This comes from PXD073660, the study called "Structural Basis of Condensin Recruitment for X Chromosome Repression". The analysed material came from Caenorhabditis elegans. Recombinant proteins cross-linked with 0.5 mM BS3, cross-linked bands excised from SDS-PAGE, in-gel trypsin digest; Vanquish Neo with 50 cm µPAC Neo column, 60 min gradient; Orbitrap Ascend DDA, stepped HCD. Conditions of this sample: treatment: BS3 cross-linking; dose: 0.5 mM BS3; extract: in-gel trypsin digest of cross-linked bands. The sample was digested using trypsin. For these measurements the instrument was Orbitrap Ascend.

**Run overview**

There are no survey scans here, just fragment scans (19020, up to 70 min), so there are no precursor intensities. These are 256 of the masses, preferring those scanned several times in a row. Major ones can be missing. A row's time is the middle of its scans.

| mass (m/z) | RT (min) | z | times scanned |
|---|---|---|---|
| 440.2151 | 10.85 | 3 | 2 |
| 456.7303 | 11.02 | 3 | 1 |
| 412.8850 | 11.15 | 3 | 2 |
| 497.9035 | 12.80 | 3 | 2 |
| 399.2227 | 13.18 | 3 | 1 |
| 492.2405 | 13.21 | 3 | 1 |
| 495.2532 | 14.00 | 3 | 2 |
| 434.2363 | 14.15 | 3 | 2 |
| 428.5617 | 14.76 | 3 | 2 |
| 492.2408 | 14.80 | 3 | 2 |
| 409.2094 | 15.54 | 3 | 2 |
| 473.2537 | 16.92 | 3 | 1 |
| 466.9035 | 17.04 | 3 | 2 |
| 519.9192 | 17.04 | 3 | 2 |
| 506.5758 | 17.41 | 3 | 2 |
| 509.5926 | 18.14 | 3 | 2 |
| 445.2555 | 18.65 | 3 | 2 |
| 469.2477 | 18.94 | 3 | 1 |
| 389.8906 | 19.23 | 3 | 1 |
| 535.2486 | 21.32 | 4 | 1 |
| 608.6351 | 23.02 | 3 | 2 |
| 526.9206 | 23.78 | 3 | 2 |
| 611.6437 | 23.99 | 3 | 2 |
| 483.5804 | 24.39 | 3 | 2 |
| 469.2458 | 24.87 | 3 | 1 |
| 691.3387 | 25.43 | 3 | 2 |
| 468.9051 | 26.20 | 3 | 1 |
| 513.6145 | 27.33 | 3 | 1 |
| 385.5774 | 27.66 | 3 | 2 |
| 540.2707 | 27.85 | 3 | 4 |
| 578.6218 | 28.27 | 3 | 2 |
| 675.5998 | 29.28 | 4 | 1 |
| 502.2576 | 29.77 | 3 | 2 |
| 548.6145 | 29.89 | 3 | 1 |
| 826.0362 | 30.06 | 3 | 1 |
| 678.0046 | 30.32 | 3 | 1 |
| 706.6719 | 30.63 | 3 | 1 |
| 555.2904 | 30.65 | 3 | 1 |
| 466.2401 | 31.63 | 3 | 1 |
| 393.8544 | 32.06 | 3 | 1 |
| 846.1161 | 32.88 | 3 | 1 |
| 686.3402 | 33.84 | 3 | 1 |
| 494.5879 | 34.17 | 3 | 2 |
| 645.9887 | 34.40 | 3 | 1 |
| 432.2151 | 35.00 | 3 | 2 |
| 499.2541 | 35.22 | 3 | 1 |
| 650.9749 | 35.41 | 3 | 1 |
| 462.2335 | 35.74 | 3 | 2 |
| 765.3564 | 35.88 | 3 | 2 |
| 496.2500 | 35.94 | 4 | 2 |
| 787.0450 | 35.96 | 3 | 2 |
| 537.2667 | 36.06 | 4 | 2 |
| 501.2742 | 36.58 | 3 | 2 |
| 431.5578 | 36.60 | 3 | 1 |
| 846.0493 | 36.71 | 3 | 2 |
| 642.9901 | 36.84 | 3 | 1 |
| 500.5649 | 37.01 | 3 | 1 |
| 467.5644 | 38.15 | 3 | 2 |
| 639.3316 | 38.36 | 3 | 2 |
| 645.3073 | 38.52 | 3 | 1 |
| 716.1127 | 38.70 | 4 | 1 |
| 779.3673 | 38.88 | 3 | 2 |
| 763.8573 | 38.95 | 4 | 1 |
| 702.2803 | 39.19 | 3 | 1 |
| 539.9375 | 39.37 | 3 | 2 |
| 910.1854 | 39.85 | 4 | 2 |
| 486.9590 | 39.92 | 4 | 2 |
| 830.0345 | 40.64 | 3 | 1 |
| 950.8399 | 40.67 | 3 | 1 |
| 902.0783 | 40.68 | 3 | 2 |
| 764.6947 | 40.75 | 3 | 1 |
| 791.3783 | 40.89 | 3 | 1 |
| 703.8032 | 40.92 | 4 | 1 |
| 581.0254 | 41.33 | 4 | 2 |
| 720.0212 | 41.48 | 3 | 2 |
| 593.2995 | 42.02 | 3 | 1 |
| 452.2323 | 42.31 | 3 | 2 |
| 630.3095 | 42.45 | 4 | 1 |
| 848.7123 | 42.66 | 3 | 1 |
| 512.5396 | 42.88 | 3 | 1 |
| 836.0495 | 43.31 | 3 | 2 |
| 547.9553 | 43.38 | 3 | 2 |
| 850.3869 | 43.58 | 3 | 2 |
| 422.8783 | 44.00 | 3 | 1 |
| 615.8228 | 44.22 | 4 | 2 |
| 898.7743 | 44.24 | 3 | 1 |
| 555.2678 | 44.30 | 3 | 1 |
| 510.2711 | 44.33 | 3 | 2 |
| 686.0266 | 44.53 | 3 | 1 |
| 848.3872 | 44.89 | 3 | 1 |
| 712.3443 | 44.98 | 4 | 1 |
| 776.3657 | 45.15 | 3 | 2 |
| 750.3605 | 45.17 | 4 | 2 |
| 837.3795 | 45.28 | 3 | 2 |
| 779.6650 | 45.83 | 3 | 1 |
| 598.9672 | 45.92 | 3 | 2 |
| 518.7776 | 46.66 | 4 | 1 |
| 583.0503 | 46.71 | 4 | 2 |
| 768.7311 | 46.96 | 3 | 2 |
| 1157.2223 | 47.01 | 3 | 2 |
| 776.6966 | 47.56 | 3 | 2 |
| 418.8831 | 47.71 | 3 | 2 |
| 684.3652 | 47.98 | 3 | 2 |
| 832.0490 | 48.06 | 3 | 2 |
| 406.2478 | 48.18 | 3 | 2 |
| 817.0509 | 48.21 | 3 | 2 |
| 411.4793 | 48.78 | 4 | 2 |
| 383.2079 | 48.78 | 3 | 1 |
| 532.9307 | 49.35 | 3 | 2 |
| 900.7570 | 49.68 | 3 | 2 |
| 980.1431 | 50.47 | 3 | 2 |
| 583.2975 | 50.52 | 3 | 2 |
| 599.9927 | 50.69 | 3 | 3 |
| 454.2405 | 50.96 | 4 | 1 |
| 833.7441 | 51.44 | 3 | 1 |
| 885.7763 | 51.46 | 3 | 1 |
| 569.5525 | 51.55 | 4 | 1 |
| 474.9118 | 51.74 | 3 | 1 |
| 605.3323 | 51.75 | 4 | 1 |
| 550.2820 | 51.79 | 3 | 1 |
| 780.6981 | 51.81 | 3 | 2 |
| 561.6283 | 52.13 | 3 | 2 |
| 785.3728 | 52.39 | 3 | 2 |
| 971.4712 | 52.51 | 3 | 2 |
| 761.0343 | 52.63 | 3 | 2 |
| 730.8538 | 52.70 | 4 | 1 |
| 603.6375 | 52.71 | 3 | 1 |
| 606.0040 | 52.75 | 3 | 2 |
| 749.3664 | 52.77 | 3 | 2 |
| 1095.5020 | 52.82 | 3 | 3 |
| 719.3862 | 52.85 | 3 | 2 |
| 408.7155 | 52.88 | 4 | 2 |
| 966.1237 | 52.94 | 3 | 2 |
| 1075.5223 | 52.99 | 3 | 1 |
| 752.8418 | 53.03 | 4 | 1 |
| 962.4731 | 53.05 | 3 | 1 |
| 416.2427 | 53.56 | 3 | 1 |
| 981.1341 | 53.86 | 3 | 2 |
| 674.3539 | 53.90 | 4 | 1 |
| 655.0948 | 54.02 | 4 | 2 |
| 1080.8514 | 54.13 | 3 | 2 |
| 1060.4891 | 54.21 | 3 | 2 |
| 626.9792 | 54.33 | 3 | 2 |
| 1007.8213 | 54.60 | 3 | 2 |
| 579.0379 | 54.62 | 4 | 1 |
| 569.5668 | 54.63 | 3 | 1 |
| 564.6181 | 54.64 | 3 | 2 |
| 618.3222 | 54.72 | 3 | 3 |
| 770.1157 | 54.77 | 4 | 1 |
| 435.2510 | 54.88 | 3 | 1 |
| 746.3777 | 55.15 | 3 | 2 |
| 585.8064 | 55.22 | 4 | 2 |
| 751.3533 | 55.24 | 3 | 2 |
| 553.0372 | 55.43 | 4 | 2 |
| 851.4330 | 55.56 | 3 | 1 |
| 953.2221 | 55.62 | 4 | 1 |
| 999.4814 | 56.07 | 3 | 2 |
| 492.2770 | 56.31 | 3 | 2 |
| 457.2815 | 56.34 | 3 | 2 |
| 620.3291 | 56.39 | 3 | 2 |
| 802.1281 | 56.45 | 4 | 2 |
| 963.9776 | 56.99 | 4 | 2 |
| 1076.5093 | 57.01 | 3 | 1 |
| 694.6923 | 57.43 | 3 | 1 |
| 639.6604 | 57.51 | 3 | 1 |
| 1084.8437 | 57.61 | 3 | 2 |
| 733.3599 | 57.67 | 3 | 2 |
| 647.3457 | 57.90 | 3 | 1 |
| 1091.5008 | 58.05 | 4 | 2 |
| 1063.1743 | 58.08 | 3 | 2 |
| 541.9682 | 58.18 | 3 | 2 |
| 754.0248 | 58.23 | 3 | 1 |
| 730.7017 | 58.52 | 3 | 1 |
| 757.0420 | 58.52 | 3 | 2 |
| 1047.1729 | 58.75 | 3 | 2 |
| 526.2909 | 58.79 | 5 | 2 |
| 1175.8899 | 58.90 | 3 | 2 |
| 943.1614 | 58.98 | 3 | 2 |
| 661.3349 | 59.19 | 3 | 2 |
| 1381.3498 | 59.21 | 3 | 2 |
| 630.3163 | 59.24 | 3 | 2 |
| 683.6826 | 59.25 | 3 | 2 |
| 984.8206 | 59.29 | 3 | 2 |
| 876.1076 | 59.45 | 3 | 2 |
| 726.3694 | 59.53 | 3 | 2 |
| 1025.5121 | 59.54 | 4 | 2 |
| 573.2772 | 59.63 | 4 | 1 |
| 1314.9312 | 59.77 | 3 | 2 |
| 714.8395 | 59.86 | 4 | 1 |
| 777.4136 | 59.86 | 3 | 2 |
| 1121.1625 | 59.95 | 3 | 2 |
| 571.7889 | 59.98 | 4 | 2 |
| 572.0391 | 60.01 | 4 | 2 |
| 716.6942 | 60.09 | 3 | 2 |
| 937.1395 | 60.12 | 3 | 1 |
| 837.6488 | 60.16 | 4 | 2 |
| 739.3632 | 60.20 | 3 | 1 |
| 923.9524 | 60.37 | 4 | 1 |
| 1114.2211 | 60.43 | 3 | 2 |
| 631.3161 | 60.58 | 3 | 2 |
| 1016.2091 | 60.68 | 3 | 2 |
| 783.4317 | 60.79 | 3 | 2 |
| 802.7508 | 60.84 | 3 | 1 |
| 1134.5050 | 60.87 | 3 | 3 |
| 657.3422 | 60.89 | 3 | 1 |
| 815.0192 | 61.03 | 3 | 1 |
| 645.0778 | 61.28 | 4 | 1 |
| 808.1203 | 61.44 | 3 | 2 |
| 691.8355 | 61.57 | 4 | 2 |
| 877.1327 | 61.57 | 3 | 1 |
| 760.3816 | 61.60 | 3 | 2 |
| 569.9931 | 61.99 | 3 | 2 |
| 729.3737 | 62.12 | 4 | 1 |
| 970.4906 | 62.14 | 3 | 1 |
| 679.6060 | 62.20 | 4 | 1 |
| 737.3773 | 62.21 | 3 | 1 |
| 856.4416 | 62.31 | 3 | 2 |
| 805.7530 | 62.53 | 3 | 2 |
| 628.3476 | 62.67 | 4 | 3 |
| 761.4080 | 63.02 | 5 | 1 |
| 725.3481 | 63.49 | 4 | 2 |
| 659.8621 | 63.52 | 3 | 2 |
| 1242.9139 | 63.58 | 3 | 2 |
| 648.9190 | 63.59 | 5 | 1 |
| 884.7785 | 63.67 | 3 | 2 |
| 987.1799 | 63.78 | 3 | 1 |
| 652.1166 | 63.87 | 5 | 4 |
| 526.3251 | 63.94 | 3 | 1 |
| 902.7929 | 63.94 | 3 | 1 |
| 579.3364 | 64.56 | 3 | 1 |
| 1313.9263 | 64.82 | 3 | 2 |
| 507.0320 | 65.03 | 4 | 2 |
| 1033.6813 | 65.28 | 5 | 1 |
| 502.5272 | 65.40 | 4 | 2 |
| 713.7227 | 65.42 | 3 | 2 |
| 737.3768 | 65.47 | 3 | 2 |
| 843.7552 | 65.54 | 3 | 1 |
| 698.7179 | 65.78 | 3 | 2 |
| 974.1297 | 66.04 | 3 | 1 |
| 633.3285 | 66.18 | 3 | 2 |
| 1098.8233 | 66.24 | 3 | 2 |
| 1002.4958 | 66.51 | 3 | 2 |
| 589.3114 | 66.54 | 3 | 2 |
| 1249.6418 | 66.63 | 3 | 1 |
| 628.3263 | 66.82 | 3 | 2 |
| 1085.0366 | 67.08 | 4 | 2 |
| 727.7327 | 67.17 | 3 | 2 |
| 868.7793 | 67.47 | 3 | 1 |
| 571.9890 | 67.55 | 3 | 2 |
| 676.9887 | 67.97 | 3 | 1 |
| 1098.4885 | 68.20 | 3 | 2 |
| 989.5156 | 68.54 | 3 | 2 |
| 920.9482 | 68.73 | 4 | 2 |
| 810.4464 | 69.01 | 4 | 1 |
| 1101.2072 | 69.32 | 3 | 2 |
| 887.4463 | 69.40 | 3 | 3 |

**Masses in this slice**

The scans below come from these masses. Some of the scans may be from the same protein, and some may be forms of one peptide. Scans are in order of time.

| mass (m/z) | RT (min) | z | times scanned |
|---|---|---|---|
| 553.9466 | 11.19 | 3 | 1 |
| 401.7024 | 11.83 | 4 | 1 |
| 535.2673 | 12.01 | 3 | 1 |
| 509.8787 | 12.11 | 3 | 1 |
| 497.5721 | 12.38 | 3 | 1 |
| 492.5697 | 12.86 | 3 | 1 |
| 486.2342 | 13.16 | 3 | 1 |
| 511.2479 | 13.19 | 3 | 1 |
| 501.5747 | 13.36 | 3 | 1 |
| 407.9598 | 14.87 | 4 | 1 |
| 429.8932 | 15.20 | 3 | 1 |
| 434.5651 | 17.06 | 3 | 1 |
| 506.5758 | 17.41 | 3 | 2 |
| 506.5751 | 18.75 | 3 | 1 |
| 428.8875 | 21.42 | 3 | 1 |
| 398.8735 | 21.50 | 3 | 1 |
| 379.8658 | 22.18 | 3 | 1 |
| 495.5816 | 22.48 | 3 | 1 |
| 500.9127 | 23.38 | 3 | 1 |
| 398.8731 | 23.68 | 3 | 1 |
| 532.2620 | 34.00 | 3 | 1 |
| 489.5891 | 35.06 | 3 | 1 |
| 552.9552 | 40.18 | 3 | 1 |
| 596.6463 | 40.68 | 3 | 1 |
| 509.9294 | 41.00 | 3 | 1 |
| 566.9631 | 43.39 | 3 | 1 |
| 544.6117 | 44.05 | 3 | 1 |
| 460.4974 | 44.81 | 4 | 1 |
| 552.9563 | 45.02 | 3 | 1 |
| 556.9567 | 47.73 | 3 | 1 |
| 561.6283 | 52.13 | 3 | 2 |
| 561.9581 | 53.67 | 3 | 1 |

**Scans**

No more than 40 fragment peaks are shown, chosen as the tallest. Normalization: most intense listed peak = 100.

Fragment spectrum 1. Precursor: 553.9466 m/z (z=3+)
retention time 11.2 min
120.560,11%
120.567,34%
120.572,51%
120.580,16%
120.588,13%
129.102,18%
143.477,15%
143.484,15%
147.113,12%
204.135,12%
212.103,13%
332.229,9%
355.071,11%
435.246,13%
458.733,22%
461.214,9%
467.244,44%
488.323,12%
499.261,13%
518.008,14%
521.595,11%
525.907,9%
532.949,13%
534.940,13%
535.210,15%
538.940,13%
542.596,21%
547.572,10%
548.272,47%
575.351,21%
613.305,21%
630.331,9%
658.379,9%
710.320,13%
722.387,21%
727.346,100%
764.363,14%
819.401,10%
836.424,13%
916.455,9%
Ion assignments: 727.346 = b6 | 548.272 = precursor-NH3+++ | 467.244 = y8++ | 458.733 = y8-NH3++ | 575.351 = y5 | 722.387 = y6 | 613.305 = b5 | 129.102 = y1-H2O | 435.246 = y8-CH4SO++ | 212.103 = int(NP) | 710.320 = b6-NH3 | 499.261 = b4 | 836.424 = y7 | 147.113 = y1 | 488.323 = y4 | 819.401 = y7-NH3 | 461.214 = b8-NH3++ | 332.229 = y2 | 916.455 = y8-NH3
Match: IRNDNNPNM(+15.99)SGVK(+57.02)K
P(correct): 0.75
Protein: Chromosome condensation protein dpy-27 (dpy-27, P48996), if the peptide is right

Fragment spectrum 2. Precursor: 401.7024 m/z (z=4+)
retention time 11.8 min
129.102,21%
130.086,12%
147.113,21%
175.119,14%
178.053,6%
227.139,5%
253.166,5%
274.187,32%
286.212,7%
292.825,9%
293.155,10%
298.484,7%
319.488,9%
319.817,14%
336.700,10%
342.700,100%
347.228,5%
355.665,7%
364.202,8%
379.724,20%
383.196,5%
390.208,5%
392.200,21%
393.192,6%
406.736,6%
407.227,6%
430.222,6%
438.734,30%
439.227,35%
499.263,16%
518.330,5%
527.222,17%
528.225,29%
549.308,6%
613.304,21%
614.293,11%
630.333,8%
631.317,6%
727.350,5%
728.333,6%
Ion assignments: 438.734 = y8++ | 613.304 = b5 | 129.102 = y1-H2O | 147.113 = y1 | 499.263 = b4 | 130.086 = y1-NH3 | 292.825 = y8+++ | 355.665 = b6-H2O++ | 406.736 = y8-CH4SO++ | 430.222 = y8-NH3++ | 728.333 = b6 | 253.166 = b2-NH3 | 518.330 = y5 | 390.208 = y7++
Match: IRNDNN(+0.98)PNM(+15.99)SGVKK
P(correct): 0.20
Could also be: IRNDN(+0.98)NPNM(+15.99)SGVKK (0.15)
Protein: Chromosome condensation protein dpy-27 (dpy-27, P48996), if the peptide is right

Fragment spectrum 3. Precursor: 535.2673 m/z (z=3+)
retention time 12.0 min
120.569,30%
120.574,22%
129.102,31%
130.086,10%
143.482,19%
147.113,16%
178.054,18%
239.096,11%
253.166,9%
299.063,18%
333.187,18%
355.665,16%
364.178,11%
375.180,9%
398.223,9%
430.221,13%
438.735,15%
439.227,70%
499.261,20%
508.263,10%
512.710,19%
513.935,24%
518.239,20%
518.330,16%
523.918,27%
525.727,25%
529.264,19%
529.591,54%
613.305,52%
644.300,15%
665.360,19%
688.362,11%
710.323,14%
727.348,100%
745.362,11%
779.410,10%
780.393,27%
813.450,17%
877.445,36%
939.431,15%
Ion assignments: 727.348 = b6 | 439.227 = y8++ | 529.591 = precursor-NH3+++ | 613.305 = b5 | 877.445 = y8 | 129.102 = y1-H2O | 780.393 = y7 | 513.935 = precursor-CH4SO+++ | 499.261 = b4 | 529.264 = precursor-H2O+++ | 665.360 = y6 | 333.187 = y6++ | 813.450 = y8-CH4SO | 518.330 = y5 | 355.665 = b6-NH3++ | 147.113 = y1 | 939.431 = b8 | 710.323 = b6-NH3 | 430.221 = y8-H2O++ | 364.178 = b6++ | 130.086 = y1-NH3 | 253.166 = b2-NH3
Match: IRNDNNPN(+0.98)M(+15.99)SGVKK
P(correct): 0.99
Protein: Chromosome condensation protein dpy-27 (dpy-27, P48996)

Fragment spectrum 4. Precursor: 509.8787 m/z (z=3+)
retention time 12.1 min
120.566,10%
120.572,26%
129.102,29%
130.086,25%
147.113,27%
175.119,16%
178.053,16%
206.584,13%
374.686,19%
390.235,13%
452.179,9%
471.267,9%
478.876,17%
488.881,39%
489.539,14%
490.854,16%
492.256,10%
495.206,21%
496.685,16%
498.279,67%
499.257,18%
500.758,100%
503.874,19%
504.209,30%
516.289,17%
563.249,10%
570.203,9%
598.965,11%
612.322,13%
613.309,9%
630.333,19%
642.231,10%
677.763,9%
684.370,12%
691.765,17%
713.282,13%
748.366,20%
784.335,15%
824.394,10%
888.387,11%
Ion assignments: none
Match: no confident match

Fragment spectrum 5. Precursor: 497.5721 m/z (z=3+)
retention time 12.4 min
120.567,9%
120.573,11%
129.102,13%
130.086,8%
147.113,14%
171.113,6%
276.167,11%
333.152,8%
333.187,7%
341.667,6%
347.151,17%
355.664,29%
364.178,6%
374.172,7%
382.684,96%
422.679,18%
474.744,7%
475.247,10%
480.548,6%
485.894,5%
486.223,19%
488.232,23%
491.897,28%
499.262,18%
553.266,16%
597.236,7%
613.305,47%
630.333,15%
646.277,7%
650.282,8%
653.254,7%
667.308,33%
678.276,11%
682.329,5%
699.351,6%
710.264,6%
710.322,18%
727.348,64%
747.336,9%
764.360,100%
Relative to scan 3, the neutral mass is about 113.09 Da lighter. The peaks in common include that scan's b4, b5, b6, b6++ and y1. Shifted by that mass, divided by the ion's charge: that scan's y7 to 667.308 (y6 here), y8 to 764.360 (y7 here), y8++ to 382.684 (y7++ here).
Ion assignments: 764.360 = y7 | 382.684 = y7++ | 727.348 = b6 | 613.305 = b5 | 667.308 = y6 | 355.664 = b6-NH3++ | 491.897 = precursor-NH3+++ | 499.262 = b4 | 710.322 = b6-NH3 | 553.266 = y5 | 147.113 = y1 | 129.102 = y1-H2O | 747.336 = y7-NH3 | 130.086 = y1-NH3 | 650.282 = y6-NH3 | 374.172 = y7-NH3++ | 699.351 = a6 | 364.178 = b6++
Match: IRNDNNPNM(+31.99)SGVK
P(correct): 0.80
Protein: Chromosome condensation protein dpy-27 (dpy-27, P48996), if the peptide is right

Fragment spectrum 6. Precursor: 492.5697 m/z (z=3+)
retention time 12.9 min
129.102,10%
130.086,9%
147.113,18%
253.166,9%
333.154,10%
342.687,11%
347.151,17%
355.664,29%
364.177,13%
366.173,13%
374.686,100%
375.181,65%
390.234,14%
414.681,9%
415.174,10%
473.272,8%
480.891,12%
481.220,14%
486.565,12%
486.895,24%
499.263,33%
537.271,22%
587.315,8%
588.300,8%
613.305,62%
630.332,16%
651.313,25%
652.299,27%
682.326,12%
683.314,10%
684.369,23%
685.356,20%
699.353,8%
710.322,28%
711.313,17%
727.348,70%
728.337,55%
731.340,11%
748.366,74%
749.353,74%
Relative to scan 3, the neutral mass is about 128.09 Da lighter. The peaks in common include that scan's b4, b5, b6, b6++ and y1. Moved by the same mass, divided by the ion's charge: scan 3's y5 to 390.234 (y4 here), y6 to 537.271 (y5 here), y7 to 652.299 (y6 here), y8 to 749.353 (y7 here), y8++ to 375.181 (y7++ here).
Ion assignments: 749.353 = y7 | 727.348 = b6 | 375.181 = y7++ | 613.305 = b5 | 499.263 = b4 | 355.664 = b6-NH3++ | 710.322 = b6-NH3 | 652.299 = y6 | 486.895 = precursor-NH3+++ | 537.271 = y5 | 685.356 = y7-CH4SO | 147.113 = y1 | 390.234 = y4 | 364.177 = b6++ | 366.173 = y7-H2O++ | 486.565 = precursor-H2O+++ | 731.340 = y7-H2O | 129.102 = y1-H2O | 253.166 = b2-NH3 | 130.086 = y1-NH3 | 473.272 = y5-CH4SO | 699.353 = a6 | 588.300 = y6-CH4SO
Match: IRNDNNPN(+0.98)M(+15.99)SGVK
P(correct): 0.85
Could also be: IRNDNNPNM(+15.99)SGVK picked at isotope +1 (0.05)
Protein: Chromosome condensation protein dpy-27 (dpy-27, P48996)

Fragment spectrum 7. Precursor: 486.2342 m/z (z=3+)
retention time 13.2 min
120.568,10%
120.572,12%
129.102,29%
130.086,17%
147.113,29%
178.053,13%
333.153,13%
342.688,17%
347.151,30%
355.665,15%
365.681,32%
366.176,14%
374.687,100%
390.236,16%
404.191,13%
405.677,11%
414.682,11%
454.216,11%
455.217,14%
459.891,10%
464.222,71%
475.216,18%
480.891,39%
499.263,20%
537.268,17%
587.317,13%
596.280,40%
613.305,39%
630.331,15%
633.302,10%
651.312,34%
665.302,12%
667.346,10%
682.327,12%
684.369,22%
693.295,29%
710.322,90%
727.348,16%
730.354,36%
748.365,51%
Ion assignments: none
Match: no peptide assigned

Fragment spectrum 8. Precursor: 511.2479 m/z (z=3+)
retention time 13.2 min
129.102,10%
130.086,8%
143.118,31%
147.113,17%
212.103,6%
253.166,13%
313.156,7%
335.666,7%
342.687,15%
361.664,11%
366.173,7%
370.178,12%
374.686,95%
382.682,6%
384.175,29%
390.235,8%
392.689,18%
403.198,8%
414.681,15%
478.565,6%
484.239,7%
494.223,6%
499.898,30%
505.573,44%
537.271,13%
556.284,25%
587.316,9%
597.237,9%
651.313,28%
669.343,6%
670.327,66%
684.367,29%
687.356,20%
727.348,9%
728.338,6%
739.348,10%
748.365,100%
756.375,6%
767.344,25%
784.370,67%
Compared with scan 6, this peptide measures about 56.03 Da heavier. Shared peaks include scan 6's y1, y4 and y5.
Ion assignments: 748.365 = y7 | 374.686 = y7++ | 784.370 = b6 | 670.327 = b5 | 505.573 = precursor-NH3+++ | 384.175 = b6-NH3++ | 684.367 = y7-CH4SO | 651.313 = y6 | 556.284 = b4 | 767.344 = b6-NH3 | 392.689 = b6++ | 147.113 = y1 | 342.687 = y7-CH4SO++ | 537.271 = y5 | 253.166 = b2-NH3 | 129.102 = y1-H2O | 587.316 = y6-CH4SO | 390.235 = y4 | 130.086 = y1-NH3 | 366.173 = y7-NH3++ | 335.666 = b5++ | 756.375 = a6 | 212.103 = int(NP)
Match: IRND(+57.02)NNPNM(+15.99)SGVK
P(correct): 0.55
Could also be: (+57.02)-IRNDNNPNM(+15.99)SGVK (0.15)
Protein: Chromosome condensation protein dpy-27 (dpy-27, P48996), if the peptide is right

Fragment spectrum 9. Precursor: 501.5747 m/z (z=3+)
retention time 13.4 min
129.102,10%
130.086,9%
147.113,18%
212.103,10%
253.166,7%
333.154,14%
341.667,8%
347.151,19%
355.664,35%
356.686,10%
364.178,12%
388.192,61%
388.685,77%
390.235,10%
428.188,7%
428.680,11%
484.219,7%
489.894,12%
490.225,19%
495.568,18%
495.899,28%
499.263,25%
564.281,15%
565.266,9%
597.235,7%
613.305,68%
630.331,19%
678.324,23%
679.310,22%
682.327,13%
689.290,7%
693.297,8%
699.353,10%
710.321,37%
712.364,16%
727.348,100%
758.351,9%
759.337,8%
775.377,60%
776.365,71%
Compared with scan 6, this peptide measures about 27.02 Da heavier. Shared peaks include that scan's b4, b5, b6, b6++ and y1. Moved by the same mass, divided by the ion's charge: scan 6's y6 to 679.310, y7 to 776.365, y7++ to 388.685.
Ion assignments: 727.348 = b6 | 388.685 = y7++ | 776.365 = y7 | 613.305 = b5 | 710.321 = b6-NH3 | 355.664 = b6-NH3++ | 495.899 = precursor-NH3+++ | 499.263 = b4 | 679.310 = y6 | 147.113 = y1 | 495.568 = precursor-H2O+++ | 712.364 = y7-CH4SO | 364.178 = b6++ | 212.103 = int(NP) | 129.102 = y1-H2O | 356.686 = y7-CH4SO++ | 699.353 = a6 | 758.351 = y7-H2O | 565.266 = y5 | 130.086 = y1-NH3 | 759.337 = y7-NH3 | 253.166 = b2-NH3
Match: IRNDNNPNM(+15.99)S(+27.99)GVK
P(correct): 0.80
Protein: Chromosome condensation protein dpy-27 (dpy-27, P48996), if the peptide is right

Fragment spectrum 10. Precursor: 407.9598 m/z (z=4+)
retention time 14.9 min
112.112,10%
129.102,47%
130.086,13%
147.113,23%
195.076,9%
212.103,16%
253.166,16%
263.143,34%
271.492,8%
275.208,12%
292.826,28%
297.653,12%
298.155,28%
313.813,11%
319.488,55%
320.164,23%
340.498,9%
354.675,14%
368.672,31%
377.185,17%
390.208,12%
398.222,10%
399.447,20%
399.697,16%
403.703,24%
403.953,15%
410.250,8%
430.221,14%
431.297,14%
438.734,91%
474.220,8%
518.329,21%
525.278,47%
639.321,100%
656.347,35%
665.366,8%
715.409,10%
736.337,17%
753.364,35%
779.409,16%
Relative to scan 3, this peptide measures about 25.03 Da heavier. The peaks in common include scan 3's y1, y5 and y6.
Ion assignments: 639.321 = b5 | 438.734 = y8++ | 129.102 = y1-H2O | 525.278 = b4 | 753.364 = b6 | 263.143 = b4++ | 368.672 = b6-NH3++ | 292.826 = y8+++ | 403.703 = precursor-NH3++++ | 147.113 = y1 | 320.164 = b5++ | 518.329 = y5 | 736.337 = b6-NH3 | 377.185 = b6++ | 779.409 = y7 | 212.103 = int(NP) | 403.953 = precursor-NH3++++ iso1 | 430.221 = y8-NH3++ | 431.297 = y4 | 130.086 = y1-NH3 | 390.208 = y7++ | 275.208 = y2 | 112.112 = a1 | 715.409 = y7-CH4SO | 410.250 = b3 | 665.366 = y6 | 474.220 = b8-NH3++
Match: (+26.02)-IRNDNNPNM(+15.99)SGVKK
P(correct): 0.75
Protein: Chromosome condensation protein dpy-27 (dpy-27, P48996), if the peptide is right

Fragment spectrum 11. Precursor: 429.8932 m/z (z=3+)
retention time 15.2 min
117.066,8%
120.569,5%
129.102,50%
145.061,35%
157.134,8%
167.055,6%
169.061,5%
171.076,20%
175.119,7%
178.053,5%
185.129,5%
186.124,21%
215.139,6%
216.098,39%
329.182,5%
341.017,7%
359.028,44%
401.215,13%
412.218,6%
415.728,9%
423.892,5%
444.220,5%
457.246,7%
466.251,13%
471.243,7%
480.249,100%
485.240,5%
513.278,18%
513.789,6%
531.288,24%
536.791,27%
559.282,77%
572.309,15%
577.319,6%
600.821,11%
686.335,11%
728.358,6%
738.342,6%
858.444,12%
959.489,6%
Ion assignments: 480.249 = y10++ | 559.282 = y5 | 216.098 = b3 | 145.061 = b2 | 536.791 = y11++ | 186.124 = int(GK) | 572.309 = y12++ | 401.215 = y8++ | 858.444 = y9 | 600.821 = y13++ | 117.066 = a2 | 157.134 = int(AL-CO) | 471.243 = y10-H2O++ | 175.119 = y1 | 215.139 = int(LT) | 959.489 = y10 | 412.218 = b5-H2O | 329.182 = b4 | 185.129 = int(AL) | 444.220 = y4-H2O | 423.892 = precursor-H2O+++
Match: SGALTGGGKPT(+27.99)TGR
P(correct): 0.40
Could also be: SGALTGGGKPTT(+27.99)GR (0.40)
Protein: Chromosome condensation protein dpy-27 (dpy-27, P48996)

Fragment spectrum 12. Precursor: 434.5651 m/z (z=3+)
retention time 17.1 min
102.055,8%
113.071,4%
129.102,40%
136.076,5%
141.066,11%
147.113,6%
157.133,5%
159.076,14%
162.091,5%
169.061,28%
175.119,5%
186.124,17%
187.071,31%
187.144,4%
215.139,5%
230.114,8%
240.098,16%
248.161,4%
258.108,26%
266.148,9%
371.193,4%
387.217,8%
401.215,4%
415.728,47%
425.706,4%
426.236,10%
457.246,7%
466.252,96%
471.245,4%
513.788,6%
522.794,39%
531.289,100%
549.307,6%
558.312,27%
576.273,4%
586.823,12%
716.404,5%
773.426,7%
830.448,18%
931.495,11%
Ion assignments: 531.289 = y5 | 466.252 = y10++ | 415.728 = y9++ | 522.794 = y11++ | 187.071 = b2 | 169.061 = b2-H2O | 558.312 = y12++ | 258.108 = b3 | 830.448 = y9 | 186.124 = int(GK) | 240.098 = b3-H2O | 159.076 = a2 | 586.823 = y13++ | 931.495 = y10 | 266.148 = y5++ | 102.055 = a1 | 387.217 = y8++ | 230.114 = a3 | 773.426 = y8 | 457.246 = y10-H2O++ | 513.788 = y11-H2O++ | 549.307 = y12-H2O++ | 716.404 = y7 | 215.139 = int(LT) | 175.119 = y1 | 187.144 = int(LT-CO) | 371.193 = b4
Match: (+42.01)-SGALTGGGKPTTGR
P(correct): 0.75
Protein: Chromosome condensation protein dpy-27 (dpy-27, P48996), if the peptide is right

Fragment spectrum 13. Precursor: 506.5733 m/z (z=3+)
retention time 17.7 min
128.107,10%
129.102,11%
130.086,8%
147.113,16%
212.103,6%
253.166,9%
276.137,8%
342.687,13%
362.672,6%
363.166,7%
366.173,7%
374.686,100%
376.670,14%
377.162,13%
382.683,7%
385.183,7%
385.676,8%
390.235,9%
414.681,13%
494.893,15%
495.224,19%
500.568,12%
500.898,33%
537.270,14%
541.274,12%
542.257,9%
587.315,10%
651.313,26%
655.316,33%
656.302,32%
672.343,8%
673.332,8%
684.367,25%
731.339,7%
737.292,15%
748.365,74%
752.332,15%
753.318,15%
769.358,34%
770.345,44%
Ion assignments: 374.686 = y7++ | 748.365 = y7 | 500.898 = precursor-NH3+++ | 651.313 = y6 | 684.367 = y7-CH4SO | 147.113 = y1 | 537.270 = y5 | 342.687 = y7-CH4SO++ | 500.568 = precursor-H2O+++ | 129.102 = a1 | 587.315 = y6-CH4SO | 390.235 = y4 | 385.676 = b6++ | 130.086 = y1-NH3 | 366.173 = y7-NH3++ | 731.339 = y7-NH3 | 212.103 = int(NP)
Match: (+43.01)-IRNDNNPNM(+15.99)SGVK
P(correct): 0.30
Protein: Chromosome condensation protein dpy-27 (dpy-27, P48996), if the peptide is right

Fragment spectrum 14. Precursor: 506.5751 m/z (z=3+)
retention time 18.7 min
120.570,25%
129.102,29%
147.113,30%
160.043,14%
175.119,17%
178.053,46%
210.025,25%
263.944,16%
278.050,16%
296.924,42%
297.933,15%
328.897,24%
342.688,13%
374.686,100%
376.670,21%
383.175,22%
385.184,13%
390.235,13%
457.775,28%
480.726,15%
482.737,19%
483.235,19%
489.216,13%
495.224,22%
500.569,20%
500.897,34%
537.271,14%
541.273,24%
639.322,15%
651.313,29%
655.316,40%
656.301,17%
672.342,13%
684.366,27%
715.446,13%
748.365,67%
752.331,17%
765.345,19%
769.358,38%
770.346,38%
Against scan 6, the neutral mass is about 42.02 Da heavier. Shared peaks include that scan's y1, y4 and y5.
Ion assignments: 374.686 = y7++ | 748.365 = y7 | 770.346 = b6 | 500.897 = precursor-NH3+++ | 147.113 = y1 | 129.102 = a1 | 651.313 = y6 | 684.366 = y7-CH4SO | 500.569 = precursor-H2O+++ | 537.271 = y5 | 390.235 = y4 | 342.688 = y7-CH4SO++
Match: (+43.01)-IRNDNNPNM(+15.99)SGVK
P(correct): 0.65
Protein: Chromosome condensation protein dpy-27 (dpy-27, P48996), if the peptide is right

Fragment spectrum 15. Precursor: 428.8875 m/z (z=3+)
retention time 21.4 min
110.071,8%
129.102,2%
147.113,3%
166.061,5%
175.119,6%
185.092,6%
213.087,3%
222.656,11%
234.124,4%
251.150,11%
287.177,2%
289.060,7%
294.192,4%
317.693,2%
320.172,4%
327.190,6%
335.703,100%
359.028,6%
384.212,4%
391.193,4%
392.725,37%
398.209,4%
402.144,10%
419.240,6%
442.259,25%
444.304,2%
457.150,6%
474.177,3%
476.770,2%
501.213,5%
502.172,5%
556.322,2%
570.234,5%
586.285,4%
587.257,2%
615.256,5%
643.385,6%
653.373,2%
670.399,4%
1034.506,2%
Ion assignments: 335.703 = y5++ | 392.725 = y6++ | 442.259 = y7++ | 222.656 = y3++ | 251.150 = b2 | 402.144 = b3 | 110.071 = imm(H) | 289.060 = int(HC(+47.98)) | 175.119 = y1 | 327.190 = y5-NH3++ | 615.256 = b5 | 502.172 = int(HC(+47.98)VN) | 501.213 = b4 | 384.212 = y6-NH3++ | 586.285 = y9++ | 391.193 = y9+++ | 670.399 = y5 | 444.304 = y3 | 653.373 = y5-NH3 | 587.257 = a5 | 287.177 = y4++ | 556.322 = y4-NH3 | 1034.506 = y8
Match: IHC(+47.98)VNPEIRR
P(correct): 0.90
Protein: Chromosome condensation protein dpy-27 (dpy-27, P48996)

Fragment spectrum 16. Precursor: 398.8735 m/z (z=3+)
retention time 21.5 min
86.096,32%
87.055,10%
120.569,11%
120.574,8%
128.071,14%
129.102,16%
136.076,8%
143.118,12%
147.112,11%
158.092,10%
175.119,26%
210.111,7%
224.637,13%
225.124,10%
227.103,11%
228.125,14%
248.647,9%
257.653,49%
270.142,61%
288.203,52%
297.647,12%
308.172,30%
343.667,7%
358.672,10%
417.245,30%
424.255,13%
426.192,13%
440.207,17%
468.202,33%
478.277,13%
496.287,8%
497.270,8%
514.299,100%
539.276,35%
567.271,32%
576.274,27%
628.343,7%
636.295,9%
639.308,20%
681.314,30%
Ion assignments: 514.299 = y4 | 288.203 = y2 | 257.653 = y4++ | 539.276 = a4 | 468.202 = b3 | 86.096 = imm(L/I) | 567.271 = b4 | 681.314 = b5 | 308.172 = b2 | 417.245 = y3 | 175.119 = y1 | 440.207 = a3 | 143.118 = a1 | 227.103 = int(PE) | 158.092 = y1-NH3 | 87.055 = imm(N) | 248.647 = y4-H2O++ | 497.270 = y4-NH3 | 496.287 = y4-H2O | 628.343 = y5
Match: (+57.02)-IHC(+57.02)VNPEIR
P(correct): 0.50
Could also be: IH(+57.02)C(+57.02)VNPEIR (0.25)
Protein: Chromosome condensation protein dpy-27 (dpy-27, P48996), if the peptide is right

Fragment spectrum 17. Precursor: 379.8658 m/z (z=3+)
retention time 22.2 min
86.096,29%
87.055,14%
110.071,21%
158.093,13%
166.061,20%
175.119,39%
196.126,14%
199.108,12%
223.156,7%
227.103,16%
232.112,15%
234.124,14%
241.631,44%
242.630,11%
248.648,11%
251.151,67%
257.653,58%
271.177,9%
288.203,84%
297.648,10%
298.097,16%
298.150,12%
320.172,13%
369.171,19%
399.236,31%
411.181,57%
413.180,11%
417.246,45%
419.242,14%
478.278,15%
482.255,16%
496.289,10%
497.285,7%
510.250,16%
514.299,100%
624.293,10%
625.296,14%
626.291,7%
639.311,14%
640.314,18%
Ion assignments: 514.299 = y4 | 288.203 = y2 | 251.151 = b2 | 257.653 = y4++ | 411.181 = b3 | 417.246 = y3 | 175.119 = y1 | 399.236 = y3-H2O | 86.096 = imm(L/I) | 110.071 = imm(H) | 510.250 = b4 | 227.103 = int(PE) | 482.255 = a4 | 298.097 = int(HC(+57.02)) | 87.055 = imm(N) | 158.093 = y1-NH3 | 199.108 = int(PE-CO) | 248.648 = y4-H2O++ | 624.293 = b5 | 496.289 = y4-H2O | 271.177 = y2-NH3 | 223.156 = a2
Match: IHC(+57.02)VNPEIR
P(correct): 0.99
Protein: Chromosome condensation protein dpy-27 (dpy-27, P48996)

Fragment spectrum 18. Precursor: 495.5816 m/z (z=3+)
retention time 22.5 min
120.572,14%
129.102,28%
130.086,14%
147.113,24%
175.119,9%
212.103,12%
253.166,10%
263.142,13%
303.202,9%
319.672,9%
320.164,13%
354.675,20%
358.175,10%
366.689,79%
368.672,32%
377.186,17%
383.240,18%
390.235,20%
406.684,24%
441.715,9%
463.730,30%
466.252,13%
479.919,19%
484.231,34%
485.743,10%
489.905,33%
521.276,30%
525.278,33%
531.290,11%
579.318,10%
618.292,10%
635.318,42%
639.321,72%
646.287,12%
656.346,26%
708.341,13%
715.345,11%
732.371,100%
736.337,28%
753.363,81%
Ion assignments: 732.371 = y7 | 753.363 = b6 | 366.689 = y7++ | 639.321 = b5 | 635.318 = y6 | 525.278 = b4 | 489.905 = precursor-NH3+++ | 368.672 = b6-NH3++ | 521.276 = y5 | 736.337 = b6-NH3 | 129.102 = y1-H2O | 147.113 = y1 | 390.235 = y4 | 377.186 = b6++ | 130.086 = y1-NH3 | 320.164 = b5++ | 263.142 = b4++ | 212.103 = int(NP) | 715.345 = y7-NH3 | 358.175 = y7-NH3++ | 618.292 = y6-NH3 | 303.202 = y3
Match: (+26.02)-IRNDNNPNMSGVK
P(correct): 0.65
Protein: Chromosome condensation protein dpy-27 (dpy-27, P48996), if the peptide is right

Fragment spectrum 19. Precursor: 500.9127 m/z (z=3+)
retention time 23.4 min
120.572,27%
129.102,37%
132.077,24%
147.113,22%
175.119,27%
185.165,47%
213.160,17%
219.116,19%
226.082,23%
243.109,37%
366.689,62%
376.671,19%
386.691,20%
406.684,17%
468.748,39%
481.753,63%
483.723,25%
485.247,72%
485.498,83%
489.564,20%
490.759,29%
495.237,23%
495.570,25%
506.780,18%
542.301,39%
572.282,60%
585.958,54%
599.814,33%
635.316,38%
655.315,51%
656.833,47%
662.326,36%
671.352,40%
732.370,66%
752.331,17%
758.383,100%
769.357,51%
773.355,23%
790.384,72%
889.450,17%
Ion assignments: 732.370 = y7 | 366.689 = y7++ | 655.315 = b5 | 769.357 = b6 | 635.316 = y6 | 129.102 = y1-H2O | 495.570 = precursor-NH3+++ iso1 | 495.237 = precursor-NH3+++ | 147.113 = y1 | 376.671 = b6-NH3++ | 752.331 = b6-NH3
Match: (+42.01)-IRNDNNPNMSGVK
P(correct): 0.25
Protein: Chromosome condensation protein dpy-27 (dpy-27, P48996), if the peptide is right

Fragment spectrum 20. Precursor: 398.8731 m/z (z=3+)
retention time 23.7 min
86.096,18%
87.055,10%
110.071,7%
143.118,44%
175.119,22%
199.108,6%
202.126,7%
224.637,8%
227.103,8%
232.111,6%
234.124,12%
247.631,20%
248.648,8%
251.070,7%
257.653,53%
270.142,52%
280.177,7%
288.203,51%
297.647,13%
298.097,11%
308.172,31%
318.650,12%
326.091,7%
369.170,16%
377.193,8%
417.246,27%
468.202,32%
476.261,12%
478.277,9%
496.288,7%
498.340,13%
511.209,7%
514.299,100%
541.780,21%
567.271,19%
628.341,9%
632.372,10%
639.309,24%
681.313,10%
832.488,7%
Ion assignments: 514.299 = y4 | 257.653 = y4++ | 288.203 = y2 | 143.118 = a1 | 468.202 = b3 | 308.172 = b2 | 417.246 = y3 | 175.119 = y1 | 567.271 = b4 | 86.096 = imm(L/I) | 298.097 = int(HC(+57.02)) | 681.313 = b5 | 87.055 = imm(N) | 628.341 = y5 | 248.648 = y4-H2O++ | 227.103 = int(PE) | 496.288 = y4-H2O | 110.071 = imm(H) | 511.209 = int(HC(+57.02)VN) | 280.177 = a2 | 199.108 = int(PE-CO)
Match: (+57.02)-IHC(+57.02)VNPEIR
P(correct): 0.45
Could also be: IH(+57.02)C(+57.02)VNPEIR (0.30)
Protein: Chromosome condensation protein dpy-27 (dpy-27, P48996), if the peptide is right

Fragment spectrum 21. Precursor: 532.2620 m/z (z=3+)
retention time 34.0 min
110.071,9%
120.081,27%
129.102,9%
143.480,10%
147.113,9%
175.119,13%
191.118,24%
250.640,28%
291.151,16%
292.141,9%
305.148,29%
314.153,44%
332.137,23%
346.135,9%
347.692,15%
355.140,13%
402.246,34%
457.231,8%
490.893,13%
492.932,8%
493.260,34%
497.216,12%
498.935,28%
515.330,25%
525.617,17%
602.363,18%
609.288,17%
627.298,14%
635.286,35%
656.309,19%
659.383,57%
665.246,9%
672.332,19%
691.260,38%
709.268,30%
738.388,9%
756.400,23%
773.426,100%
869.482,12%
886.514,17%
Ion assignments: 773.426 = y7 | 659.383 = y6 | 691.260 = b5-H2O | 402.246 = y3 | 709.268 = b5 | 515.330 = y4 | 756.400 = y7-NH3 | 602.363 = y5 | 886.514 = y8 | 175.119 = y1 | 355.140 = b5++ | 869.482 = y8-NH3 | 497.216 = b8++ | 346.135 = b5-H2O++ | 110.071 = imm(H) | 457.231 = b3
Match: HRYC(+47.98)TLNGSILNR
P(correct): 0.85
Protein: Chromosome condensation protein dpy-27 (dpy-27, P48996)

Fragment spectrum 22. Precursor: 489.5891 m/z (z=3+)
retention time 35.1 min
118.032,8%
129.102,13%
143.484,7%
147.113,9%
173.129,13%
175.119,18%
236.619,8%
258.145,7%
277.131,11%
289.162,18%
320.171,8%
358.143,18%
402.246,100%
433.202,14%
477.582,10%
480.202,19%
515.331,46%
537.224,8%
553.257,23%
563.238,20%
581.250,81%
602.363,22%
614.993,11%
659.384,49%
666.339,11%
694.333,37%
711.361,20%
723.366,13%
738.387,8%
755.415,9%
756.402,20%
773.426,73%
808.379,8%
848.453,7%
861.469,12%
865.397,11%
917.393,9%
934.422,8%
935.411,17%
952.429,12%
Relative to scan 21, this peptide measures about 128.02 Da lighter. Shared peaks include that scan's y1, y3, y4, y5, y6 and y7. Shifted by that mass, divided by the ion's charge: that scan's b5 to 581.250 (b4 here), b8++ to 433.202 (b7++ here).
Ion assignments: 402.246 = y3 | 581.250 = b4 | 773.426 = y7 | 659.384 = y6 | 515.331 = y4 | 694.333 = b5 | 553.257 = a4 | 602.363 = y5 | 756.402 = y7-NH3 | 563.238 = b4-H2O | 480.202 = b3 | 175.119 = y1 | 289.162 = y2 | 935.411 = b8-NH3 | 433.202 = b7++ | 952.429 = b8 | 865.397 = b7 | 666.339 = a5 | 755.415 = y7-H2O | 320.171 = b2 | 934.422 = b8-H2O | 808.379 = b6 | 258.145 = int(GSI)
Match: RYC(+57.02)TLNGSILNR
P(correct): 0.99
Protein: Chromosome condensation protein dpy-27 (dpy-27, P48996)

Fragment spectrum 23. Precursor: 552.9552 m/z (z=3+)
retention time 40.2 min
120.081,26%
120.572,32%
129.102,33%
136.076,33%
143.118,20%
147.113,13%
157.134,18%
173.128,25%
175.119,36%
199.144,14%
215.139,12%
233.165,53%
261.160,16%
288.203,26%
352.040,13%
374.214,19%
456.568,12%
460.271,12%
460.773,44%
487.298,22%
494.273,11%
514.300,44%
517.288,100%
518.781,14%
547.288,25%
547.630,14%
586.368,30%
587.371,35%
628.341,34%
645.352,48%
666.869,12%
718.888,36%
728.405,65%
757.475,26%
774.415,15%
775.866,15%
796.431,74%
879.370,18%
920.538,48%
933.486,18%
Ion assignments: 233.165 = a2 | 514.300 = y4 | 175.119 = y1 | 628.341 = y5 | 288.203 = y2 | 120.081 = imm(F) | 261.160 = b2
Match: LFDKIH(+15.99)C(+57.02)VNPEIR
P(correct): 0.35
Protein: Chromosome condensation protein dpy-27 (dpy-27, P48996), if the peptide is right

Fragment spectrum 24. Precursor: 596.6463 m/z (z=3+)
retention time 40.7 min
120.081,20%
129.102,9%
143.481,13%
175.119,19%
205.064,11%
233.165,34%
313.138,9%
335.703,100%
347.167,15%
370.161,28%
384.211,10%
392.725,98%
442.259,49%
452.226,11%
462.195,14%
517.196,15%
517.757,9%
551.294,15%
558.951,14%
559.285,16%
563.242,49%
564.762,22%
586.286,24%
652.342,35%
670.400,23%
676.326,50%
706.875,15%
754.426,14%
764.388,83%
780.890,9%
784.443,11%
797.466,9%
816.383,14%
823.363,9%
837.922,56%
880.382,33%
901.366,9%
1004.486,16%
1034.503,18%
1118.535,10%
Relative to scan 15, the neutral mass is about 503.28 Da heavier. Recurring here: that scan's y1, y5, y5++, y6++, y7++, y8 and y9++. Moved by the same mass, divided by the ion's charge: that scan's b2 to 754.426 (b6 here), b4 to 1004.486 (b8 here), b5 to 1118.535 (b9 here), y9+++ to 558.951 (y13+++ here).
Ion assignments: 335.703 = y5++ | 392.725 = y6++ | 764.388 = y12++ | 837.922 = y13++ | 442.259 = y7++ | 233.165 = a2 | 586.286 = y9++ | 670.400 = y5 | 120.081 = imm(F) | 175.119 = y1 | 1034.503 = y8 | 559.285 = y13+++ iso1 | 1004.486 = b8 | 706.875 = y11++ | 558.951 = y13+++ | 754.426 = b6 | 784.443 = y6 | 1118.535 = b9 | 384.211 = y6-NH3++ | 517.757 = y8++
Match: LFDKIHC(+47.98)VNPEIRR
P(correct): 0.90
Protein: Chromosome condensation protein dpy-27 (dpy-27, P48996)

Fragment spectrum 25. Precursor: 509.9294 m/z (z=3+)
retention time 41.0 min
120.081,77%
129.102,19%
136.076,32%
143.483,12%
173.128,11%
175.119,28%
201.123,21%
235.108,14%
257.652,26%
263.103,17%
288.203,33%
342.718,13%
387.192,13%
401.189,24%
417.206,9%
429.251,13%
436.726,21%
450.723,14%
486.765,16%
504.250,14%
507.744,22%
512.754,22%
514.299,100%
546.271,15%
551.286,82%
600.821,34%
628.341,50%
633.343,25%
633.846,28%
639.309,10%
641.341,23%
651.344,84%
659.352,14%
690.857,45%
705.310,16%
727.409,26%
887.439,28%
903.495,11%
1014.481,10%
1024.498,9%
Relative to scan 17, the neutral mass is about 390.19 Da heavier. Recurring here: scan 17's y1, y2, y4 and y4++. Shifted by that mass: that scan's b2 to 641.341 (b5 here), b5 to 1014.481 (b8 here).
Ion assignments: 514.299 = y4 | 120.081 = imm(F) | 628.341 = y5 | 690.857 = y11++ | 288.203 = y2 | 175.119 = y1 | 887.439 = y7 | 633.846 = y10++ iso1 | 727.409 = y6 | 257.652 = y4++ | 633.343 = y10++ | 401.189 = b6++ | 641.341 = b5 | 507.744 = b8++ | 512.754 = y8++ | 263.103 = b2 | 235.108 = a2 | 504.250 = precursor-NH3+++ | 450.723 = b7++ | 1014.481 = b8 | 1024.498 = y8
Match: FDKIHC(+57.02)VNPEIR
P(correct): 0.99
Protein: Chromosome condensation protein dpy-27 (dpy-27, P48996)

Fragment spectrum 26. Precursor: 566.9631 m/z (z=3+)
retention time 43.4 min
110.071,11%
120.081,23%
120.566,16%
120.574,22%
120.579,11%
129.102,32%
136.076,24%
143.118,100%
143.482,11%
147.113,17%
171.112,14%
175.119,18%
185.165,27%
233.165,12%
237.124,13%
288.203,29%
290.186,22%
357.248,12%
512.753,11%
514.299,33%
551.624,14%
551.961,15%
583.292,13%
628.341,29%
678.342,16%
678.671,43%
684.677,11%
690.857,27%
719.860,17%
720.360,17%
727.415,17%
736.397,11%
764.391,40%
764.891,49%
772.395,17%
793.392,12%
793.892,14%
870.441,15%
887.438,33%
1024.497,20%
Ion assignments: 887.438 = y7 | 514.299 = y4 | 628.341 = y5 | 288.203 = y2 | 120.081 = imm(F) | 1024.497 = y8 | 175.119 = y1 | 720.360 = y11++ iso1 | 727.415 = y6 | 719.860 = y11++ | 793.892 = y12++ iso1 | 233.165 = a2 | 793.392 = y12++ | 512.753 = y8++ | 110.071 = imm(H)
Match: LFDK(+58.01)IHC(+57.02)VNPEIR
P(correct): 0.35
Protein: Chromosome condensation protein dpy-27 (dpy-27, P48996), if the peptide is right

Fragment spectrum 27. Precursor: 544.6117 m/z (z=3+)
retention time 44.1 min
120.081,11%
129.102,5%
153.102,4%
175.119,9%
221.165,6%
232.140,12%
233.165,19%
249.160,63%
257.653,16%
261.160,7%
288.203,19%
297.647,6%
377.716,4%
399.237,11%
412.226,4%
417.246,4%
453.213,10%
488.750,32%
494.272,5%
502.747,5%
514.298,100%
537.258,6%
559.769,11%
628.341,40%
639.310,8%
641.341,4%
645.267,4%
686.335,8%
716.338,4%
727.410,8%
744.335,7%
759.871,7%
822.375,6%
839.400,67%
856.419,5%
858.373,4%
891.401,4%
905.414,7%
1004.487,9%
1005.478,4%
Against scan 24, the neutral mass is about 156.10 Da lighter. Recurring here: scan 24's b8 and y1. Moved by the same mass, divided by the ion's charge: scan 24's y5 to 514.298 (y4 here), y5++ to 257.653 (y4++ here), y6 to 628.341 (y5 here), y12++ to 686.335 (y11++ here), y13++ to 759.871 (y12++ here).
Ion assignments: 514.298 = y4 | 628.341 = y5 | 233.165 = a2 | 288.203 = y2 | 257.653 = y4++ | 559.769 = b9++ | 120.081 = imm(F) | 399.237 = y3-H2O | 453.213 = b7++ | 175.119 = y1 | 1004.487 = b8 | 727.410 = y6 | 686.335 = y11++ | 905.414 = b7 | 261.160 = b2 | 759.871 = y12++ | 502.747 = b8++ | 494.272 = int(DKIH) | 377.716 = b6++ | 417.246 = y3
Match: LFDKIHC(+47.98)VNPEIR
P(correct): 0.90
Protein: Chromosome condensation protein dpy-27 (dpy-27, P48996)

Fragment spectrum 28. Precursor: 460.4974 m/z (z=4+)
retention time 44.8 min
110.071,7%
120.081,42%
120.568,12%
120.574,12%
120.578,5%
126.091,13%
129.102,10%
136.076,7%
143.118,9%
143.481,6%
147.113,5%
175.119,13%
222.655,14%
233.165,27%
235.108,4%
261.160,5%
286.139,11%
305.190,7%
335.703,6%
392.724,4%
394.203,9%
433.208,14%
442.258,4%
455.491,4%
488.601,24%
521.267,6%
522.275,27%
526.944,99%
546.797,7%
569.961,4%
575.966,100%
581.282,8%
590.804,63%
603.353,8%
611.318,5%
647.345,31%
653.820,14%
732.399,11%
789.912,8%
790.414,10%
Against scan 24, the neutral mass is about 51.04 Da heavier. Shared peaks include that scan's y1, y5++, y6++ and y7++. Moved by the same mass, divided by the ion's charge: that scan's y11++ to 732.399, y12++ to 789.912, y13+++ to 575.966.
Ion assignments: 575.966 = y13+++ | 526.944 = y12+++ | 590.804 = y9++ | 120.081 = imm(F) | 647.345 = y10++ | 233.165 = a2 | 522.275 = y8++ | 488.601 = y11+++ | 433.208 = int(FDK(+42.01)) | 222.655 = y3++ | 126.091 = imm(K(ac)-NH3) | 175.119 = y1 | 732.399 = y11++ | 286.139 = int(DK(+42.01)) | 790.414 = y12++ iso1 | 394.203 = y9+++ | 143.118 = imm(K(ac)) | 789.912 = y12++ | 581.282 = int(K(+42.01)IHC(+57.02)) | 110.071 = imm(H) | 335.703 = y5++ | 261.160 = b2 | 392.724 = y6++ | 442.258 = y7++
Match: LFDK(+42.01)IHC(+57.02)VNPEIRR
P(correct): 0.85
Protein: Chromosome condensation protein dpy-27 (dpy-27, P48996)

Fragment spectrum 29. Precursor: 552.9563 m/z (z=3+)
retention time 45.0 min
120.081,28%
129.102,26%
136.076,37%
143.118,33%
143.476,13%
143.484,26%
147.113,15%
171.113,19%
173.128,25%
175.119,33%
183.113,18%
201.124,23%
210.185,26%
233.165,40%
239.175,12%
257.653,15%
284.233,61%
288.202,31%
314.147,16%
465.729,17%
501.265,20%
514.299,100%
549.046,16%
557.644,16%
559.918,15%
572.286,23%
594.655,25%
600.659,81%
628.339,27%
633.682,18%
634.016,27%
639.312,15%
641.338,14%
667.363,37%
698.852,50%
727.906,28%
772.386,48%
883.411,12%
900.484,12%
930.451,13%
Relative to scan 27, the neutral mass is about 25.03 Da heavier. The peaks in common include that scan's y1, y2, y4, y4++ and y5. Shifted by that mass, divided by the ion's charge: that scan's b7 to 930.451, b7++ to 465.729, b9++ to 572.286, y11++ to 698.852, y12++ to 772.386.
Ion assignments: 514.299 = y4 | 698.852 = y11++ | 772.386 = y12++ | 233.165 = a2 | 175.119 = y1 | 288.202 = y2 | 120.081 = imm(F) | 628.339 = y5 | 572.286 = b9++ | 465.729 = b7++ | 257.653 = y4++ | 641.338 = y10++ | 930.451 = b7
Match: LFDKIH(+15.99)C(+57.02)VNPEIR
P(correct): 0.75
Protein: Chromosome condensation protein dpy-27 (dpy-27, P48996), if the peptide is right

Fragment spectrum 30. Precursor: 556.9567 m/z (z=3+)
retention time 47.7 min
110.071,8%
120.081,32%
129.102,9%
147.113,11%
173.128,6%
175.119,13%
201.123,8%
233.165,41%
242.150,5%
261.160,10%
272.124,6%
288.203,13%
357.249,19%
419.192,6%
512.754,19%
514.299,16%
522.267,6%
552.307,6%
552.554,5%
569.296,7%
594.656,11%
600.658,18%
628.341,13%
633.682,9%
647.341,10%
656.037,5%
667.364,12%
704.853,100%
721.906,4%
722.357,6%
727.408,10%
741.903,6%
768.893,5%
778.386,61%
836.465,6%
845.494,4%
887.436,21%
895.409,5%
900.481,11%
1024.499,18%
Compared with scan 27, this peptide measures about 37.03 Da heavier. The peaks in common include scan 27's b2, y1, y2, y4, y5 and y6. Shifted by that mass, divided by the ion's charge: scan 27's y11++ to 704.853, y12++ to 778.386.
Ion assignments: 704.853 = y11++ | 778.386 = y12++ | 233.165 = a2 | 120.081 = imm(F) | 887.436 = y7 | 512.754 = y8++ | 1024.499 = y8 | 514.299 = y4 | 288.203 = y2 | 628.341 = y5 | 175.119 = y1 | 647.341 = y10++ | 727.408 = y6 | 261.160 = b2 | 110.071 = imm(H) | 569.296 = y9++ | 419.192 = int(FDK(+27.99)) | 272.124 = int(DK(+27.99)) | 522.267 = int(DK(+27.99)IH)
Match: LFDK(+27.99)IHC(+57.02)VNPEIR
P(correct): 0.90
Protein: Chromosome condensation protein dpy-27 (dpy-27, P48996)

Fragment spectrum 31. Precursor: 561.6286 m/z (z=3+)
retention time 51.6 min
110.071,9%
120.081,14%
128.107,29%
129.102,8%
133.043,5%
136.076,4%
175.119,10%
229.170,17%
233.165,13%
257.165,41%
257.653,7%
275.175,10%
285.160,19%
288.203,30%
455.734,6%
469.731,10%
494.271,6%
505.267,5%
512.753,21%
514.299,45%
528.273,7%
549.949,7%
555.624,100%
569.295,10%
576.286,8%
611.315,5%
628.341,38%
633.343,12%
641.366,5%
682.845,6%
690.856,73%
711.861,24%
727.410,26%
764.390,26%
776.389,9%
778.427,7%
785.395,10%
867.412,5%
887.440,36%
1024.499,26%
Compared with scan 28, this peptide measures about 156.10 Da lighter. Recurring here: scan 28's y1. Shifted by that mass, divided by the ion's charge: that scan's y5++ to 257.653 (y4++ here), y9++ to 512.753 (y8++ here), y10++ to 569.295 (y9++ here).
Ion assignments: 555.624 = precursor-H2O+++ | 690.856 = y11++ | 514.299 = y4 | 628.341 = y5 | 887.440 = y7 | 288.203 = y2 | 128.107 = a1 | 1024.499 = y8 | 764.390 = y12++ | 727.410 = y6 | 512.753 = y8++ | 285.160 = b2-H2O | 120.081 = imm(F) | 633.343 = y10++ | 469.731 = b7-H2O++ | 275.175 = a2 | 569.295 = y9++ | 175.119 = y1 | 110.071 = imm(H) | 576.286 = b9-H2O++ | 778.427 = b6-H2O | 528.273 = b8++ | 257.653 = y4++ | 494.271 = int(DKIH) | 611.315 = y5-NH3 | 641.366 = b5-H2O | 133.043 = imm(C(cam))
Match: (+42.01)-LFDKIHC(+57.02)VNPEIR
P(correct): 0.85
Protein: Chromosome condensation protein dpy-27 (dpy-27, P48996)

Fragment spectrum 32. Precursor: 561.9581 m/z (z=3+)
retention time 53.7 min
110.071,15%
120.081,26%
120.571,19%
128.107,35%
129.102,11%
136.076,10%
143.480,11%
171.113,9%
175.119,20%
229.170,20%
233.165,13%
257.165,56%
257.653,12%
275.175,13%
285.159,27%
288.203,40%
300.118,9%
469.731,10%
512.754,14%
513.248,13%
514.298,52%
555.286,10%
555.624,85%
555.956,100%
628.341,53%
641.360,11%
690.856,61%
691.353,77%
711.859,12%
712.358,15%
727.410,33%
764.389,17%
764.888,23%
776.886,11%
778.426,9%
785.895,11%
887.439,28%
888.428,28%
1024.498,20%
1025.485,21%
Compared with scan 31, this peptide measures about 0.99 Da heavier. Shared peaks include that scan's y4++, y5, y6, y7, y8, y8++, y11++ and y12++.
Ion assignments: 555.956 = precursor-H2O+++ | 691.353 = y11++ iso1 | 690.856 = y11++ | 628.341 = y5 | 514.298 = y4 | 288.203 = y2 | 727.410 = y6 | 887.439 = y7 | 120.081 = imm(F) | 764.888 = y12++ iso1 | 1024.498 = y8 | 175.119 = y1 | 764.389 = y12++ | 110.071 = imm(H) | 512.754 = y8++ | 257.653 = y4++ | 129.102 = a1
Match: (+43.01)-LFDKIHC(+57.02)VNPEIR
P(correct): 0.60
Could also be: LFDK(+43.01)IHC(+57.02)VNPEIR (0.25)
Protein: Chromosome condensation protein dpy-27 (dpy-27, P48996)

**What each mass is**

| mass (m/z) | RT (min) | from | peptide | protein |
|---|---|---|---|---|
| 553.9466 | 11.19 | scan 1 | IRNDNNPNM(+15.99)SGVK(+57.02)K (uncertain) | dpy-27, if the peptide is right |
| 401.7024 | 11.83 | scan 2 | IRNDNN(+0.98)PNM(+15.99)SGVKK (only a guess) | dpy-27, if the peptide is right |
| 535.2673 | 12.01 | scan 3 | IRNDNNPN(+0.98)M(+15.99)SGVKK | dpy-27 |
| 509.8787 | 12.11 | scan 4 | no label | - |
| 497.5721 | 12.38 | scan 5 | IRNDNNPNM(+31.99)SGVK (uncertain) | dpy-27, if the peptide is right |
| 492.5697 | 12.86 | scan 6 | IRNDNNPN(+0.98)M(+15.99)SGVK (modification uncertain) | dpy-27 |
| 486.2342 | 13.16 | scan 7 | no label | - |
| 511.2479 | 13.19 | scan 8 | IRND(+57.02)NNPNM(+15.99)SGVK (uncertain) | dpy-27, if the peptide is right |
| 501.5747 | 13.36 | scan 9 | IRNDNNPNM(+15.99)S(+27.99)GVK (uncertain) | dpy-27, if the peptide is right |
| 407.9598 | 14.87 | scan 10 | (+26.02)-IRNDNNPNM(+15.99)SGVKK (uncertain) | dpy-27, if the peptide is right |
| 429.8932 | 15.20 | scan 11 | SGALTGGGKPT(+27.99)TGR (site uncertain) | dpy-27 |
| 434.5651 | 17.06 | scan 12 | (+42.01)-SGALTGGGKPTTGR (uncertain) | dpy-27, if the peptide is right |
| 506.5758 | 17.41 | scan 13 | (+43.01)-IRNDNNPNM(+15.99)SGVK (only a guess) | dpy-27, if the peptide is right |
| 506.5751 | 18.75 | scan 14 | (+43.01)-IRNDNNPNM(+15.99)SGVK (uncertain) | dpy-27, if the peptide is right |
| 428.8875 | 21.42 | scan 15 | IHC(+47.98)VNPEIRR | dpy-27 |
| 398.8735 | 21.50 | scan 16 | (+57.02)-IHC(+57.02)VNPEIR (only a guess) | dpy-27, if the peptide is right |
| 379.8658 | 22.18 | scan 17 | IHC(+57.02)VNPEIR | dpy-27 |
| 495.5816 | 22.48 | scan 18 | (+26.02)-IRNDNNPNMSGVK (uncertain) | dpy-27, if the peptide is right |
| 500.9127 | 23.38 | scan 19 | (+42.01)-IRNDNNPNMSGVK (only a guess) | dpy-27, if the peptide is right |
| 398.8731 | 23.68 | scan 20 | (+57.02)-IHC(+57.02)VNPEIR (only a guess) | dpy-27, if the peptide is right |
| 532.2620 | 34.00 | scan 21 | HRYC(+47.98)TLNGSILNR | dpy-27 |
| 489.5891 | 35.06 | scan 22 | RYC(+57.02)TLNGSILNR | dpy-27 |
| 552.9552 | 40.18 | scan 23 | LFDKIH(+15.99)C(+57.02)VNPEIR (only a guess) | dpy-27, if the peptide is right |
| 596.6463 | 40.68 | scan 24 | LFDKIHC(+47.98)VNPEIRR | dpy-27 |
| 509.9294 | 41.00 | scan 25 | FDKIHC(+57.02)VNPEIR | dpy-27 |
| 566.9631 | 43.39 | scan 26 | LFDK(+58.01)IHC(+57.02)VNPEIR (only a guess) | dpy-27, if the peptide is right |
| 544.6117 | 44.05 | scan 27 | LFDKIHC(+47.98)VNPEIR | dpy-27 |
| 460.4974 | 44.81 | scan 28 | LFDK(+42.01)IHC(+57.02)VNPEIRR | dpy-27 |
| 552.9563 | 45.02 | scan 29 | LFDKIH(+15.99)C(+57.02)VNPEIR (uncertain) | dpy-27, if the peptide is right |
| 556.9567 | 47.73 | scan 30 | LFDK(+27.99)IHC(+57.02)VNPEIR | dpy-27 |
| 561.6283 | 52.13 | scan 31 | (+42.01)-LFDKIHC(+57.02)VNPEIR | dpy-27 |
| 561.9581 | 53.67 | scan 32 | (+43.01)-LFDKIHC(+57.02)VNPEIR (site uncertain) | dpy-27 |

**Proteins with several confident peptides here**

- Scans 3, 6, 11, 15, 17, 21, 22, 24, 25, 27, 28, 30, 31 and 32: 10 peptides of Chromosome condensation protein dpy-27 (dpy-27, P48996). These scans cover residues 702-715 and 744-784 of its 1469 residues. Scans 1, 2, 5, 8, 9, 10, 12, 13, 14, 16, 18, 19, 20, 23, 26 and 29 may belong here too.